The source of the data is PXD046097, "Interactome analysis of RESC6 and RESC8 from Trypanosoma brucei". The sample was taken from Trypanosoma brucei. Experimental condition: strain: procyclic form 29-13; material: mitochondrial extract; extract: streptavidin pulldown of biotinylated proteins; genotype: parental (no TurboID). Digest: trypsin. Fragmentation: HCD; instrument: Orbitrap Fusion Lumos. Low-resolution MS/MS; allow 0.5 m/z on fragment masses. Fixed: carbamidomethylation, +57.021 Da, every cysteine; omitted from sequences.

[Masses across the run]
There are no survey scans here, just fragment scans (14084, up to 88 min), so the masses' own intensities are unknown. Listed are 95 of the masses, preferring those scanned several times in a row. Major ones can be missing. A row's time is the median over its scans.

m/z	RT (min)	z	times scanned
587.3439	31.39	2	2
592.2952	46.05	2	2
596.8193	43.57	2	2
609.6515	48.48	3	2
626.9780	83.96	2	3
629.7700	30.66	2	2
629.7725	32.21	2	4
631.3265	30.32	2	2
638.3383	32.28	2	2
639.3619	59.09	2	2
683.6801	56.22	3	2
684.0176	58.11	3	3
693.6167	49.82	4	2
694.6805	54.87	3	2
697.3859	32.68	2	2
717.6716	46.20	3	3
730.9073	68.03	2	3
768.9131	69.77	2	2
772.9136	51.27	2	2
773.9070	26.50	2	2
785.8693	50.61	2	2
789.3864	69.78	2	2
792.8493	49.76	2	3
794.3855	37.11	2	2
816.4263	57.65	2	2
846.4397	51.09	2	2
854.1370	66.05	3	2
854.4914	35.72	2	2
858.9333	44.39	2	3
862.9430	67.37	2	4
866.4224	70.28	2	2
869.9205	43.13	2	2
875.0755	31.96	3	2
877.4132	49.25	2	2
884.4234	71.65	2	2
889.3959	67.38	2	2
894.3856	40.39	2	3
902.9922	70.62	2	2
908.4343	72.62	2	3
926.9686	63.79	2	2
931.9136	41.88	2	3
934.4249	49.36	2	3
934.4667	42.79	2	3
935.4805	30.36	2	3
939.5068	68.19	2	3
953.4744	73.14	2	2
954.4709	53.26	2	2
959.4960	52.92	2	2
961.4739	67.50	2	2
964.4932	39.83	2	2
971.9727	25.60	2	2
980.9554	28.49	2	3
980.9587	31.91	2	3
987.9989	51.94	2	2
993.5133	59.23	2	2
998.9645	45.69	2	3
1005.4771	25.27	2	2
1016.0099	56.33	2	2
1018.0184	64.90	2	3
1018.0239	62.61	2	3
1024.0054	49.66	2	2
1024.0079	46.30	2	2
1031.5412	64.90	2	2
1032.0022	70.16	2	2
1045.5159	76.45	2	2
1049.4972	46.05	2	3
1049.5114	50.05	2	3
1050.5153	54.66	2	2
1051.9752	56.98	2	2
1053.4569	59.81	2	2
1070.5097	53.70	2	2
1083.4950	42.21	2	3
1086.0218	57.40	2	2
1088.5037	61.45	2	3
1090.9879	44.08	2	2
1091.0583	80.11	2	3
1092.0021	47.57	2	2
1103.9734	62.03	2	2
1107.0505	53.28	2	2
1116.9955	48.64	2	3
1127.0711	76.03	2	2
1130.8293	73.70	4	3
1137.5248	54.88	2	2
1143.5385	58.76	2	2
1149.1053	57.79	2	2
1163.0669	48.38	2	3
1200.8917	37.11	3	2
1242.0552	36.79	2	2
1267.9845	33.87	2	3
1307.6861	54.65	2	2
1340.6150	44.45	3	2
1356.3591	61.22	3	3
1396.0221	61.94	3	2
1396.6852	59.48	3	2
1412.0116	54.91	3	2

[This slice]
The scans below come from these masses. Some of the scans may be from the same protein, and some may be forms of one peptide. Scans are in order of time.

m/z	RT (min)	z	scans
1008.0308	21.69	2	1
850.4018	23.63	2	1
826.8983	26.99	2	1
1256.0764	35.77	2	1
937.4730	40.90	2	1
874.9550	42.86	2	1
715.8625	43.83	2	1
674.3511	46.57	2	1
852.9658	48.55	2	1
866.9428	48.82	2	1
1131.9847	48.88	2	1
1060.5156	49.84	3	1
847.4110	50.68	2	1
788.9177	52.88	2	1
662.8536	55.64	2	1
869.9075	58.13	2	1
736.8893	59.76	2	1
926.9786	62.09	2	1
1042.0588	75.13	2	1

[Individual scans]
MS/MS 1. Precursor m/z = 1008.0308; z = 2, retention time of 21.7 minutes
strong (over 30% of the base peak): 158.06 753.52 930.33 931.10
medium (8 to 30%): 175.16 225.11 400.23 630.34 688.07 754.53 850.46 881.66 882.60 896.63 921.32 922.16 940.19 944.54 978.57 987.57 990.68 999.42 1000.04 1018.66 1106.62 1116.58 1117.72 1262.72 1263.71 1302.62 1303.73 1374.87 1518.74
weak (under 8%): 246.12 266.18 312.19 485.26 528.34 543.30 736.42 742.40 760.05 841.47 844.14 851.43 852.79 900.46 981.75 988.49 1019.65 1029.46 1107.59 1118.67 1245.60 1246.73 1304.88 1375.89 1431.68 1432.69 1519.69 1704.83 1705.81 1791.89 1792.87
Proposed peptides:
1) GVPGTNDAGEVHKPQKPQR: high
Marked peaks:
mz,ion
175.16,y1
400.23,y3
528.34,y4
753.52,y6
1018.66,y8
1117.72,y9
1246.73,y10
1303.73,y11
1374.87,y12
688.07,y12++
1704.83,y15
930.33,y17++
1262.72,b13
158.06,y1-NH3
844.14,y15-H2O++
1116.58,b12-H2O
1245.60,b13-NH3
1106.62,a12
881.66,y7 or y16++
921.32,b18++ or y17-H2O++
754.53,y6 isotope
1019.65,y8 isotope
1118.67,y9 isotope
1304.88,y11 isotope
1375.89,y12 isotope
1705.81,y15 isotope

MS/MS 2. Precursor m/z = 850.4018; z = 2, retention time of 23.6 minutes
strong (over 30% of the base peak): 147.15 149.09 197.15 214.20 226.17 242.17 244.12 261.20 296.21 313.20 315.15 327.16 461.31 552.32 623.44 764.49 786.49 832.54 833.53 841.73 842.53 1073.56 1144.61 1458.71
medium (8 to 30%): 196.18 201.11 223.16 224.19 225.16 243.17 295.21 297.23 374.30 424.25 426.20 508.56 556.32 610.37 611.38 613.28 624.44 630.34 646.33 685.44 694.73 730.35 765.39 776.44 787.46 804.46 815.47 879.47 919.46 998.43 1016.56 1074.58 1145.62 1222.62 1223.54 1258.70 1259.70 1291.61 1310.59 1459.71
Proposed peptides:
1) QLAENAGHDSTDSLNK: high
Marked peaks:
mz,ion
147.15,y1
261.20,y2
374.30,y3
461.31,y4
764.49,y7
879.47,y8
1016.56,y9
1073.56,y10
1144.61,y11
1258.70,y12
1458.71,y14
786.49,y15++
242.17,b2
313.20,b3
556.32,b5
244.12,y2-NH3
998.43,y9-H2O
685.44,y13-H2O++
225.16,b2-NH3
295.21,b3-H2O
296.21,b3-NH3
424.25,b4-H2O
610.37,b6-NH3
804.46,b8-NH3
919.46,b9-NH3
1222.62,b12-NH3
214.20,a2
841.73,parent-H2O++
765.39,y7 isotope
1074.58,y10 isotope
1145.62,y11 isotope
1223.54,b12-NH3 isotope
1459.71,y14 isotope

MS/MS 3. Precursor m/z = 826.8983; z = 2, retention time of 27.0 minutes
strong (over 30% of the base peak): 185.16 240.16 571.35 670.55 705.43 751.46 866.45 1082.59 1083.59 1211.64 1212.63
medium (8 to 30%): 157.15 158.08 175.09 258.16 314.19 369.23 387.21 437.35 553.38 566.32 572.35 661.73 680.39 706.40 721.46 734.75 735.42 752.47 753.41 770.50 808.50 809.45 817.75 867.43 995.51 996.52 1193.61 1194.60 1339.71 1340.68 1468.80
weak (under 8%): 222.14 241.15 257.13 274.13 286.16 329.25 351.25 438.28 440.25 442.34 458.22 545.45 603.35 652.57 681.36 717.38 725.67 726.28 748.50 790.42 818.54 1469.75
Proposed peptides:
1) LAEKESEDANEYVR: high
Marked peaks:
mz,ion
175.09,y1
274.13,y2
437.35,y3
566.32,y4
680.39,y5
751.46,y6
866.45,y7
995.51,y8
1082.59,y9
1211.64,y10
1339.71,y11
670.55,y11++
1468.80,y12
734.75,y12++
185.16,b2
314.19,b3
442.34,b4
571.35,b5
257.13,y2-NH3
1193.61,y10-H2O
553.38,b5-H2O
286.16,a3
157.15,a2 or y1-H2O
770.50,y13++ or b7-NH3
817.75,parent-H2O++
438.28,y3 isotope
572.35,b5 isotope
681.36,y5 isotope
752.47,y6 isotope
867.43,y7 isotope
996.52,y8 isotope
1083.59,y9 isotope
1212.63,y10 isotope
1340.68,y11 isotope
1469.75,y12 isotope

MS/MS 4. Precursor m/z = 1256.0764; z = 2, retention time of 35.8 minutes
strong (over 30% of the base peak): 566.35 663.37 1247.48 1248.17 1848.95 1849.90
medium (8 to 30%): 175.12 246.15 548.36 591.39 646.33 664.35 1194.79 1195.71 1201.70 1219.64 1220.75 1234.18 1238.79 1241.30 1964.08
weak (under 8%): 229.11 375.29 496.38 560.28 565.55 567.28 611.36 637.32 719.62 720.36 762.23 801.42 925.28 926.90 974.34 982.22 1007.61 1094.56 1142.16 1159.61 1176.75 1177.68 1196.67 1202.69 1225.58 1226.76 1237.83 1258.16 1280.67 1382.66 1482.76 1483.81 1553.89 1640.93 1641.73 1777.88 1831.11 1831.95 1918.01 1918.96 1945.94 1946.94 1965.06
Proposed peptides: not identified

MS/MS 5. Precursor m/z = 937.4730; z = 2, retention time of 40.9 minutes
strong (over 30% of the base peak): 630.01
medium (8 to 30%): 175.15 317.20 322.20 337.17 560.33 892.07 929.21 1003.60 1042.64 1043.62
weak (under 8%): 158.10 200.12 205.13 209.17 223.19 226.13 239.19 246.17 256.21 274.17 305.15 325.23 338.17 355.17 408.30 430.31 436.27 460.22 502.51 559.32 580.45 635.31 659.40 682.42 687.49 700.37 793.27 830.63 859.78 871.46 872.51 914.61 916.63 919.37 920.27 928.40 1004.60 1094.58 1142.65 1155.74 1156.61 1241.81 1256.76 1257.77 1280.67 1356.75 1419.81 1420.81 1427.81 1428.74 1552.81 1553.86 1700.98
Proposed peptides:
1) GVCLADVRPAQQQEFR: high
Marked peaks:
mz,ion
175.15,y1
322.20,y2
1003.60,y8
502.51,y8++
580.45,y9++
630.01,y10++
317.20,b3
430.31,b4
871.46,b8
1552.81,b14
158.10,y1-NH3
305.15,y2-NH3
1142.65,y9-NH3
1356.75,y11-NH3
1427.81,y12-NH3
929.21,parent-NH3++
872.51,b8 isotope
1004.60,y8 isotope
1428.74,y12-NH3 isotope
1553.86,b14 isotope

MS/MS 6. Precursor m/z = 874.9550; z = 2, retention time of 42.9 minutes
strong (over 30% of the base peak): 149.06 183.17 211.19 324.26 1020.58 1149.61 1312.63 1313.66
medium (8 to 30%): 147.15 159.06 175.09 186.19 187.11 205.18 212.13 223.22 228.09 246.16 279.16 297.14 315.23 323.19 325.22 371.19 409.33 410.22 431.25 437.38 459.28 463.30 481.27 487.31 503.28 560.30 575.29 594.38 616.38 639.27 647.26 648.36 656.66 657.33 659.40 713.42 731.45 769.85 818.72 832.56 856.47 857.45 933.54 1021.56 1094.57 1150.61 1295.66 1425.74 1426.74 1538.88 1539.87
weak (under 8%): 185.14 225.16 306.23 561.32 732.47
Proposed peptides:
1) LPLIYESTTHYQQR: high
Marked peaks:
mz,ion
175.09,y1
431.25,y3
594.38,y4
731.45,y5
832.56,y6
933.54,y7
1020.58,y8
1149.61,y9
575.29,y9++
1312.63,y10
1425.74,y11
1538.88,y12
818.72,y13++
211.19,b2
324.26,b3
437.38,b4
1295.66,y10-NH3
306.23,b3-H2O
183.17,a2
409.33,a4
713.42,y5-H2O or y11++
732.47,y5 isotope
1021.56,y8 isotope
1150.61,y9 isotope
1313.66,y10 isotope
1426.74,y11 isotope
1539.87,y12 isotope

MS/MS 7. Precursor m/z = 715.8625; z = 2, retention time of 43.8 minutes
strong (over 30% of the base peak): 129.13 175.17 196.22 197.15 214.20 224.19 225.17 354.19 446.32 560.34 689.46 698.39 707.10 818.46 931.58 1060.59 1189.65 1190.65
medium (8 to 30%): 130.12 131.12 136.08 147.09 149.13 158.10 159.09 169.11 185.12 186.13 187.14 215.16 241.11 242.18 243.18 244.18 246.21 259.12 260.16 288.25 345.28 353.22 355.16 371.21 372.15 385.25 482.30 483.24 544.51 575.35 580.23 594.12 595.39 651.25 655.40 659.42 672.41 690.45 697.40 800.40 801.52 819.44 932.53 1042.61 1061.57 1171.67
Proposed peptides:
1) QLEELENETGLR: high
Marked peaks:
mz,ion
175.17,y1
288.25,y2
345.28,y3
446.32,y4
575.35,y5
689.46,y6
818.46,y7
931.58,y8
1060.59,y9
1189.65,y10
242.18,b2
371.21,b3
672.41,y6-NH3
800.40,y7-H2O
1042.61,y9-H2O
1171.67,y10-H2O
224.19,b2-H2O
225.17,b2-NH3
353.22,b3-H2O
354.19,b3-NH3
482.30,b4-H2O
483.24,b4-NH3
595.39,b5-H2O
214.20,a2
707.10,parent-H2O++
355.16,b3-NH3 isotope
690.45,y6 isotope
819.44,y7 isotope
932.53,y8 isotope
1061.57,y9 isotope
1190.65,y10 isotope

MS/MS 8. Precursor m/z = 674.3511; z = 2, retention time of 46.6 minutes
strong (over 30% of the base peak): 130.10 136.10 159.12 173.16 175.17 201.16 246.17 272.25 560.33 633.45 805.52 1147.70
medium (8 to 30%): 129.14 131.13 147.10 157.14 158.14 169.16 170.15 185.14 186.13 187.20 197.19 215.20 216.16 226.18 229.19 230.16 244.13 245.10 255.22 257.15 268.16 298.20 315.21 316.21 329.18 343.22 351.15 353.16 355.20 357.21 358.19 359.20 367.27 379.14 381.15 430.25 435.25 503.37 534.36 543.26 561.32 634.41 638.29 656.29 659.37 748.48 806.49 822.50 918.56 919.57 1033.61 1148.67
Proposed peptides:
1) TVNDLGDVVYPR: high
Marked peaks:
mz,ion
175.17,y1
272.25,y2
435.25,y3
534.36,y4
633.45,y5
748.48,y6
805.52,y7
918.56,y8
1033.61,y9
1147.70,y10
201.16,b2
315.21,b3
430.25,b4
543.26,b5
157.14,y1-H2O
158.14,y1-NH3
255.22,y2-NH3
298.20,b3-NH3
173.16,a2
136.10,immonium Y
634.41,y5 isotope
806.49,y7 isotope
919.57,y8 isotope
1148.67,y10 isotope

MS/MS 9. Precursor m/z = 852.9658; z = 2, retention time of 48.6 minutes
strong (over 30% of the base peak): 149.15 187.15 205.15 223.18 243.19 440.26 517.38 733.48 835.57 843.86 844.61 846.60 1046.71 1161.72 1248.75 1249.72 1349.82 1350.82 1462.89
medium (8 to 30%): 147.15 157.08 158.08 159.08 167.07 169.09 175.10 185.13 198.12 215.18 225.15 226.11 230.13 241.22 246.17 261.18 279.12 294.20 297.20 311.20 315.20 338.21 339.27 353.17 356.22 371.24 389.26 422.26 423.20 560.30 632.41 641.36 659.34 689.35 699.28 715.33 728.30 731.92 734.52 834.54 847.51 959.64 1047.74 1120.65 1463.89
Proposed peptides:
1) QNLTSDSLITDTLRK: high
Marked peaks:
mz,ion
147.15,y1
517.38,y4
632.41,y5
733.48,y6
846.60,y7
959.64,y8
1046.71,y9
1161.72,y10
1248.75,y11
1349.82,y12
1462.89,y13
731.92,y13++
243.19,b2
356.22,b3
659.34,b6
225.15,b2-H2O
338.21,b3-H2O
339.27,b3-NH3
440.26,b4-NH3
641.36,b6-H2O
728.30,b7-H2O
215.18,a2
843.86,parent-H2O++
734.52,y6 isotope
847.51,y7 isotope
1047.74,y9 isotope
1249.72,y11 isotope
1350.82,y12 isotope
1463.89,y13 isotope

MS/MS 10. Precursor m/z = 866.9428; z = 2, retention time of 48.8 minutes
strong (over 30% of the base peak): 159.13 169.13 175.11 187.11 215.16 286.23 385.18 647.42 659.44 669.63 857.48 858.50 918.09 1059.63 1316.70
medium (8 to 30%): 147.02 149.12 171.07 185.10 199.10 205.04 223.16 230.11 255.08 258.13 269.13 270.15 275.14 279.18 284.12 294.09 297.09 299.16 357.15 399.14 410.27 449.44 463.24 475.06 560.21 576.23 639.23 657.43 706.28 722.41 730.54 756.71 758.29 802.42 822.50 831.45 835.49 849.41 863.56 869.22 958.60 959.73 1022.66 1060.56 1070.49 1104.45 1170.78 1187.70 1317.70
Proposed peptides:
1) VVSMEQTTPIALGCAR: high
Marked peaks:
mz,ion
175.11,y1
463.24,y4
576.23,y5
647.42,y6
857.48,y8
958.60,y9
1059.63,y10
1187.70,y11
1316.70,y12
199.10,b2
286.23,b3
758.29,b7-NH3
258.13,a3
1060.56,y10 isotope
1317.70,y12 isotope

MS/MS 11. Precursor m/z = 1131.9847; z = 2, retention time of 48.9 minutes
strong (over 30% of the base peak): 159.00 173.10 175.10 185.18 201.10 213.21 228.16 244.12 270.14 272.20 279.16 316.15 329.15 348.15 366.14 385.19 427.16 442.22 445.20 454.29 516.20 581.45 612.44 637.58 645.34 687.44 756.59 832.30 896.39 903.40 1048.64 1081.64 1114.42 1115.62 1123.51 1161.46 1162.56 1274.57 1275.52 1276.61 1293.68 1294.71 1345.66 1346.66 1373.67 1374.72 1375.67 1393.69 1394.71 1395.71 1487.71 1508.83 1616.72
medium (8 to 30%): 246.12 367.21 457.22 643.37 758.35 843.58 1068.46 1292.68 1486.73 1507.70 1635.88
Proposed peptides:
1) RDGSNDEEEELVLEDAEAEN: fairly high
Marked peaks:
mz,ion
272.20,b2
329.15,b3
645.34,b6
903.40,b8
1161.46,b10
581.45,b10++
1274.57,b11
1373.67,b12
1486.73,b13
244.12,a2
1275.52,b11 isotope
1374.72,b12 isotope

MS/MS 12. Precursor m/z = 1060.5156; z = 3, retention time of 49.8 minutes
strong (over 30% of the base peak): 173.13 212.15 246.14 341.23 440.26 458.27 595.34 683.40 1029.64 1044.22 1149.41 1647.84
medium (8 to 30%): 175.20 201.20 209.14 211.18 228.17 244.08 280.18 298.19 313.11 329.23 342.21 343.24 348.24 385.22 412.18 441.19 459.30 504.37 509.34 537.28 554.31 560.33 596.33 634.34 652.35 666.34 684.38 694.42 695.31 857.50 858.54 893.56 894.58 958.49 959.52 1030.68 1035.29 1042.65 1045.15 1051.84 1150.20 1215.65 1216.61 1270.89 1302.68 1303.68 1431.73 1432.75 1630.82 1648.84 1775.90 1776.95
Proposed peptides:
1) SLPNEVNEPLPTLQSEESGEATYVHPDAR: high
Marked peaks:
mz,ion
175.20,y1
246.14,y2
458.27,y4
595.34,y5
694.42,y6
857.50,y7
958.49,y8
1029.64,y9
1215.65,y11
1302.68,y12
1431.73,y13
1647.84,y15
1775.90,y16
1044.22,y19++
1149.41,y21++
1270.89,y23++
201.20,b2
298.19,b3
412.18,b4
228.17,y2-H2O
343.24,y3-H2O
440.26,y4-H2O
1035.29,y19-H2O++
280.18,b3-H2O
173.13,a2
441.19,y4-H2O isotope
459.30,y4 isotope
596.33,y5 isotope
695.31,y6 isotope
858.54,y7 isotope
959.52,y8 isotope
1030.68,y9 isotope
1216.61,y11 isotope
1303.68,y12 isotope
1432.75,y13 isotope
1648.84,y15 isotope
1776.95,y16 isotope

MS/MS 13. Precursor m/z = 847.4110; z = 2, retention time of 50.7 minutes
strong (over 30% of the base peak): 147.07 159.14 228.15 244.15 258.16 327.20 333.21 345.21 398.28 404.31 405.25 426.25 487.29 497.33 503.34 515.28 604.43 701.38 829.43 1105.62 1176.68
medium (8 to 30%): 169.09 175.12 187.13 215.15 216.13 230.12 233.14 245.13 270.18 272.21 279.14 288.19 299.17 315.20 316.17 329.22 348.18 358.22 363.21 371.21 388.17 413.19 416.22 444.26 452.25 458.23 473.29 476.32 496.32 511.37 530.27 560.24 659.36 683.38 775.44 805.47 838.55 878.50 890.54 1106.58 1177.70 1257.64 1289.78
Proposed peptides:
1) CPFLASQDGLELSEK: high
Marked peaks:
mz,ion
147.07,y1
363.21,y3
476.32,y4
775.44,y7
890.54,y8
1105.62,y10
1176.68,y11
1289.78,y12
258.16,b2
405.25,b3
345.21,y3-H2O
458.23,y4-H2O
659.36,b6-NH3
230.12,a2
388.17,b3-NH3 or y7++
838.55,parent-H2O++
1106.58,y10 isotope
1177.70,y11 isotope

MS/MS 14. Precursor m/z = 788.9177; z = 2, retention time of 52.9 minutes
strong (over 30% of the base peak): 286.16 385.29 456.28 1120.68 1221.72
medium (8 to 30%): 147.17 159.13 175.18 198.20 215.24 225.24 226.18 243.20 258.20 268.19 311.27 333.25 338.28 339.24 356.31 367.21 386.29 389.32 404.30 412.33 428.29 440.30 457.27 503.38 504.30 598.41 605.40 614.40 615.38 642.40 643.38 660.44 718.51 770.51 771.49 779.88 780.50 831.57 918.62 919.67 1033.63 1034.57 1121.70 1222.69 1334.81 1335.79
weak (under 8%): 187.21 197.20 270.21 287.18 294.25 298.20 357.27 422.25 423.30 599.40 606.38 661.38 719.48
Compared with scan 9, the neutral mass is about 128.10 Da lighter. The peaks in common include that scan's b2 and b3. Shifted by that mass: that scan's y4 to 389.32 (y3 here), y6 to 605.40 (y5 here), y7 to 718.51 (y6 here), y8 to 831.57 (y7 here), y9 to 918.62 (y8 here).
Proposed peptides:
1) QNLTSDSLITDTLR: high
Marked peaks:
mz,ion
175.18,y1
389.32,y3
605.40,y5
718.51,y6
831.57,y7
918.62,y8
1033.63,y9
1120.68,y10
1221.72,y11
1334.81,y12
243.20,b2
356.31,b3
270.21,y2-H2O
225.24,b2-H2O
338.28,b3-H2O
339.24,b3-NH3
440.30,b4-NH3
642.40,b6-NH3
215.24,a2
779.88,parent-H2O++
606.38,y5 isotope
643.38,b6-NH3 isotope
719.48,y6 isotope
919.67,y8 isotope
1034.57,y9 isotope
1121.70,y10 isotope
1222.69,y11 isotope
1335.79,y12 isotope

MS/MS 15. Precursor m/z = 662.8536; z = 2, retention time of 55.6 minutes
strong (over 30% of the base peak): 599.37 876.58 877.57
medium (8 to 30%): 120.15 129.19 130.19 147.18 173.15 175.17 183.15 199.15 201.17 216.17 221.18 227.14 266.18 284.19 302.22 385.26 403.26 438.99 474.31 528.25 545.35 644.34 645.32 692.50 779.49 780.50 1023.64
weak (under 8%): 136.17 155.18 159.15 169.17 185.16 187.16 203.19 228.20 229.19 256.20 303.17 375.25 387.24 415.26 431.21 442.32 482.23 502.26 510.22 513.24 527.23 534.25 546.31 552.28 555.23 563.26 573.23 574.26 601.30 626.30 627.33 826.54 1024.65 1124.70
Proposed peptides:
1) EATFPSFAVVTR: high
Marked peaks:
mz,ion
175.17,y1
375.25,y3
474.31,y4
545.35,y5
692.50,y6
779.49,y7
876.58,y8
438.99,y8++
1023.64,y9
1124.70,y10
201.17,b2
302.22,b3
546.31,b5
183.15,b2-H2O
284.19,b3-H2O
431.21,b4-H2O
528.25,b5-H2O
173.15,a2
120.15,immonium F
877.57,y8 isotope
1024.65,y9 isotope

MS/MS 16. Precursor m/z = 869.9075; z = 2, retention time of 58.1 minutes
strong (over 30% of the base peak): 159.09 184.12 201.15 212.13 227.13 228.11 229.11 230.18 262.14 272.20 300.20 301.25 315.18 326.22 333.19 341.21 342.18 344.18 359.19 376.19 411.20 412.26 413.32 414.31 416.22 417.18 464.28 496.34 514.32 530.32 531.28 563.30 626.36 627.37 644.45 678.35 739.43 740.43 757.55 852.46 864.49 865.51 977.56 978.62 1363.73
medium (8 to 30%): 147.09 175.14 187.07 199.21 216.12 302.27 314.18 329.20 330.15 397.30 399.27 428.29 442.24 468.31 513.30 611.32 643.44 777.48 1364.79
Proposed peptides:
1) NNFGDDVLSVDVMADK: high
Marked peaks:
mz,ion
147.09,y1
262.14,y2
333.19,y3
464.28,y4
563.30,y5
678.35,y6
777.48,y7
864.49,y8
977.56,y9
1363.73,y13
229.11,b2
376.19,b3
212.13,b2-NH3
359.19,b3-NH3
416.22,b4-NH3
201.15,a2
865.51,y8 isotope
978.62,y9 isotope
1364.79,y13 isotope

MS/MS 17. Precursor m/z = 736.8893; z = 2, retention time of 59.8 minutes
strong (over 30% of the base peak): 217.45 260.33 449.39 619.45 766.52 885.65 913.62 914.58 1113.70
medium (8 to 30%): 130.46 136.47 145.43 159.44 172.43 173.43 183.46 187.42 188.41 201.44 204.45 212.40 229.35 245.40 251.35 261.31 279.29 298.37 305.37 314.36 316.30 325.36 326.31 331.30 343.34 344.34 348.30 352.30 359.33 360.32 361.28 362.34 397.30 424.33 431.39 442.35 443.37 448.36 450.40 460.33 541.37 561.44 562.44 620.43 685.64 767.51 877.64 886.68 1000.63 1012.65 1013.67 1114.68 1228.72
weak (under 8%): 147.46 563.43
Proposed peptides:
1) MLDLDPNILTAEK: high
Marked peaks:
mz,ion
147.46,y1
448.36,y4
561.44,y5
885.65,y8
1000.63,y9
1113.70,y10
1228.72,y11
245.40,b2
360.32,b3
431.39,y4-NH3
217.45,a2
886.68,y8 isotope
1114.68,y10 isotope

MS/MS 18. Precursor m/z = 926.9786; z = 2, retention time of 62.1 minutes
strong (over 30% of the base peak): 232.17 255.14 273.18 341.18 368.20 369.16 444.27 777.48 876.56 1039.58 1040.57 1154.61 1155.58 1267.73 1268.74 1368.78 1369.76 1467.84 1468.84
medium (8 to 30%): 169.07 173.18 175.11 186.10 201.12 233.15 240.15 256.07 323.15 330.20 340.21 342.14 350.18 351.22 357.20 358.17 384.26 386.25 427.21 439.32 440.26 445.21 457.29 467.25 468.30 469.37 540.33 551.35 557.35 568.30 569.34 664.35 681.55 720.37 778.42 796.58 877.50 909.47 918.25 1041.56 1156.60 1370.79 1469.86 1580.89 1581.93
Proposed peptides:
1) QGSIVTLDYVGYLPDGR: high
Marked peaks:
mz,ion
175.11,y1
232.17,y2
444.27,y4
557.35,y5
720.37,y6
777.48,y7
876.56,y8
1039.58,y9
1154.61,y10
1267.73,y11
1368.78,y12
1467.84,y13
1580.89,y14
186.10,b2
273.18,b3
386.25,b4
330.20,y3-NH3
427.21,y4-NH3
540.33,y5-NH3
169.07,b2-NH3
255.14,b3-H2O
368.20,b4-H2O
467.25,b5-H2O
468.30,b5-NH3
568.30,b6-H2O
569.34,b6-NH3
681.55,b7-H2O
796.58,b8-H2O
457.29,a5
918.25,parent-H2O++
445.21,y4 isotope
469.37,b5-NH3 isotope
778.42,y7 isotope
877.50,y8 isotope
1040.57,y9 isotope
1155.58,y10 isotope
1268.74,y11 isotope
1369.76,y12 isotope
1468.84,y13 isotope
1581.93,y14 isotope

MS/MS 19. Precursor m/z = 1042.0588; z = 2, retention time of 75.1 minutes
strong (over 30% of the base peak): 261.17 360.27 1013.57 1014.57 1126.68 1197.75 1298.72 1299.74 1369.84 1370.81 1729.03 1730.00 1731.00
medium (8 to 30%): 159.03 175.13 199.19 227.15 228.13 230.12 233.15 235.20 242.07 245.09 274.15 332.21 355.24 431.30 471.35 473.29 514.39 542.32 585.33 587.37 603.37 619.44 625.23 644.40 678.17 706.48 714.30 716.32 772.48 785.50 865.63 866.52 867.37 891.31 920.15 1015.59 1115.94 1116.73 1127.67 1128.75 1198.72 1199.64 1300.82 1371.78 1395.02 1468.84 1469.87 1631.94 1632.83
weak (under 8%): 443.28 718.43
Proposed peptides:
1) LLQPYVATALFCSPTFVR: high
Marked peaks:
mz,ion
175.13,y1
274.15,y2
619.44,y5
706.48,y6
866.52,y7
1013.57,y8
1126.68,y9
1197.75,y10
1298.72,y11
1369.84,y12
1468.84,y13
1631.94,y14
1729.03,y15
227.15,b2
355.24,b3
785.50,b7
920.15,y16-H2O++
199.19,a2
587.37,a5
867.37,y7 isotope
1014.57,y8 isotope
1127.67,y9 isotope
1198.72,y10 isotope
1299.74,y11 isotope
1370.81,y12 isotope
1469.87,y13 isotope
1632.83,y14 isotope
1730.00,y15 isotope

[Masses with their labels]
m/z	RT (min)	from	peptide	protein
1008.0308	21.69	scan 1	GVPGTNDAGEVHKPQKPQR	Plasma membrane ATPase (Q388Z3)
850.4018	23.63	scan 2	QLAENAGHDSTDSLNK	T-complex protein 1 subunit eta (Q38DP9)
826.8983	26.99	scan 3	LAEKESEDANEYVR	Tb08.4A8.470
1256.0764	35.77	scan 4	unassigned	-
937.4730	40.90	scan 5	GVCLADVRPAQQQEFR	Tb08.4A8.470
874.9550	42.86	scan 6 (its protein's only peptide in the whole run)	LPLIYESTTHYQQR	Uncharacterized protein (Q384Q9) (rests on one peptide)
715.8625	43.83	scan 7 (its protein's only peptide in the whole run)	QLEELENETGLR	Tb04.3I12.230 (rests on one peptide)
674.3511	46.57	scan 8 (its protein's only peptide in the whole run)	TVNDLGDVVYPR	T-complex protein 1 subunit alpha (Q381B0) (rests on one peptide)
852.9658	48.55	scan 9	QNLTSDSLITDTLRK	1F7.270
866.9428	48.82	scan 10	VVSMEQTTPIALGCAR	1F7.270
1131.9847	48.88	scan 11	RDGSNDEEEELVLEDAEAEN	Tb08.26A17.330
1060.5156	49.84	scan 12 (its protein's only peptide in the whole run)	SLPNEVNEPLPTLQSEESGEATYVHPDAR	Pteridine transporter, putative (Q38A66) (rests on one peptide)
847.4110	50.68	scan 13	CPFLASQDGLELSEK	Tb08.4A8.470
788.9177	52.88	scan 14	QNLTSDSLITDTLR	1F7.270
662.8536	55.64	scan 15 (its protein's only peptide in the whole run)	EATFPSFAVVTR	CFAP43 (rests on one peptide)
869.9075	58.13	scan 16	NNFGDDVLSVDVMADK	1F7.270
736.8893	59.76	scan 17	MLDLDPNILTAEK	Plasma membrane ATPase (Q388Z3)
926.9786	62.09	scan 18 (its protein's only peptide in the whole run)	QGSIVTLDYVGYLPDGR	Tb07.28B13.650 (rests on one peptide)
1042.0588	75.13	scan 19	LLQPYVATALFCSPTFVR	Tb08.26A17.330

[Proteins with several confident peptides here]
- Scans 1 and 17: 2 peptides of Plasma membrane ATPase (Tb10.389.1180, Q388Z3). These scans cover residues 8-26 and 531-543 of its 912 residues.
- Scans 3, 5 and 13: 3 peptides of Clu domain-containing protein (Tb08.4A8.470, Q57UX4). These scans cover residues 1456-1471, 2159-2172 and 2248-2262 of its 4151 residues.
- Scans 9, 10, 14 and 16: 4 peptides of fructose-bisphosphatase (1F7.270, Q586C9). These scans cover residues 4-18, 55-70 and 302-317 of its 332 residues.
- Scans 11 and 19: 2 peptides of Uncharacterized protein (Tb08.26A17.330, Q57XE3). These scans cover residues 201-218 and 265-284 of its 284 residues.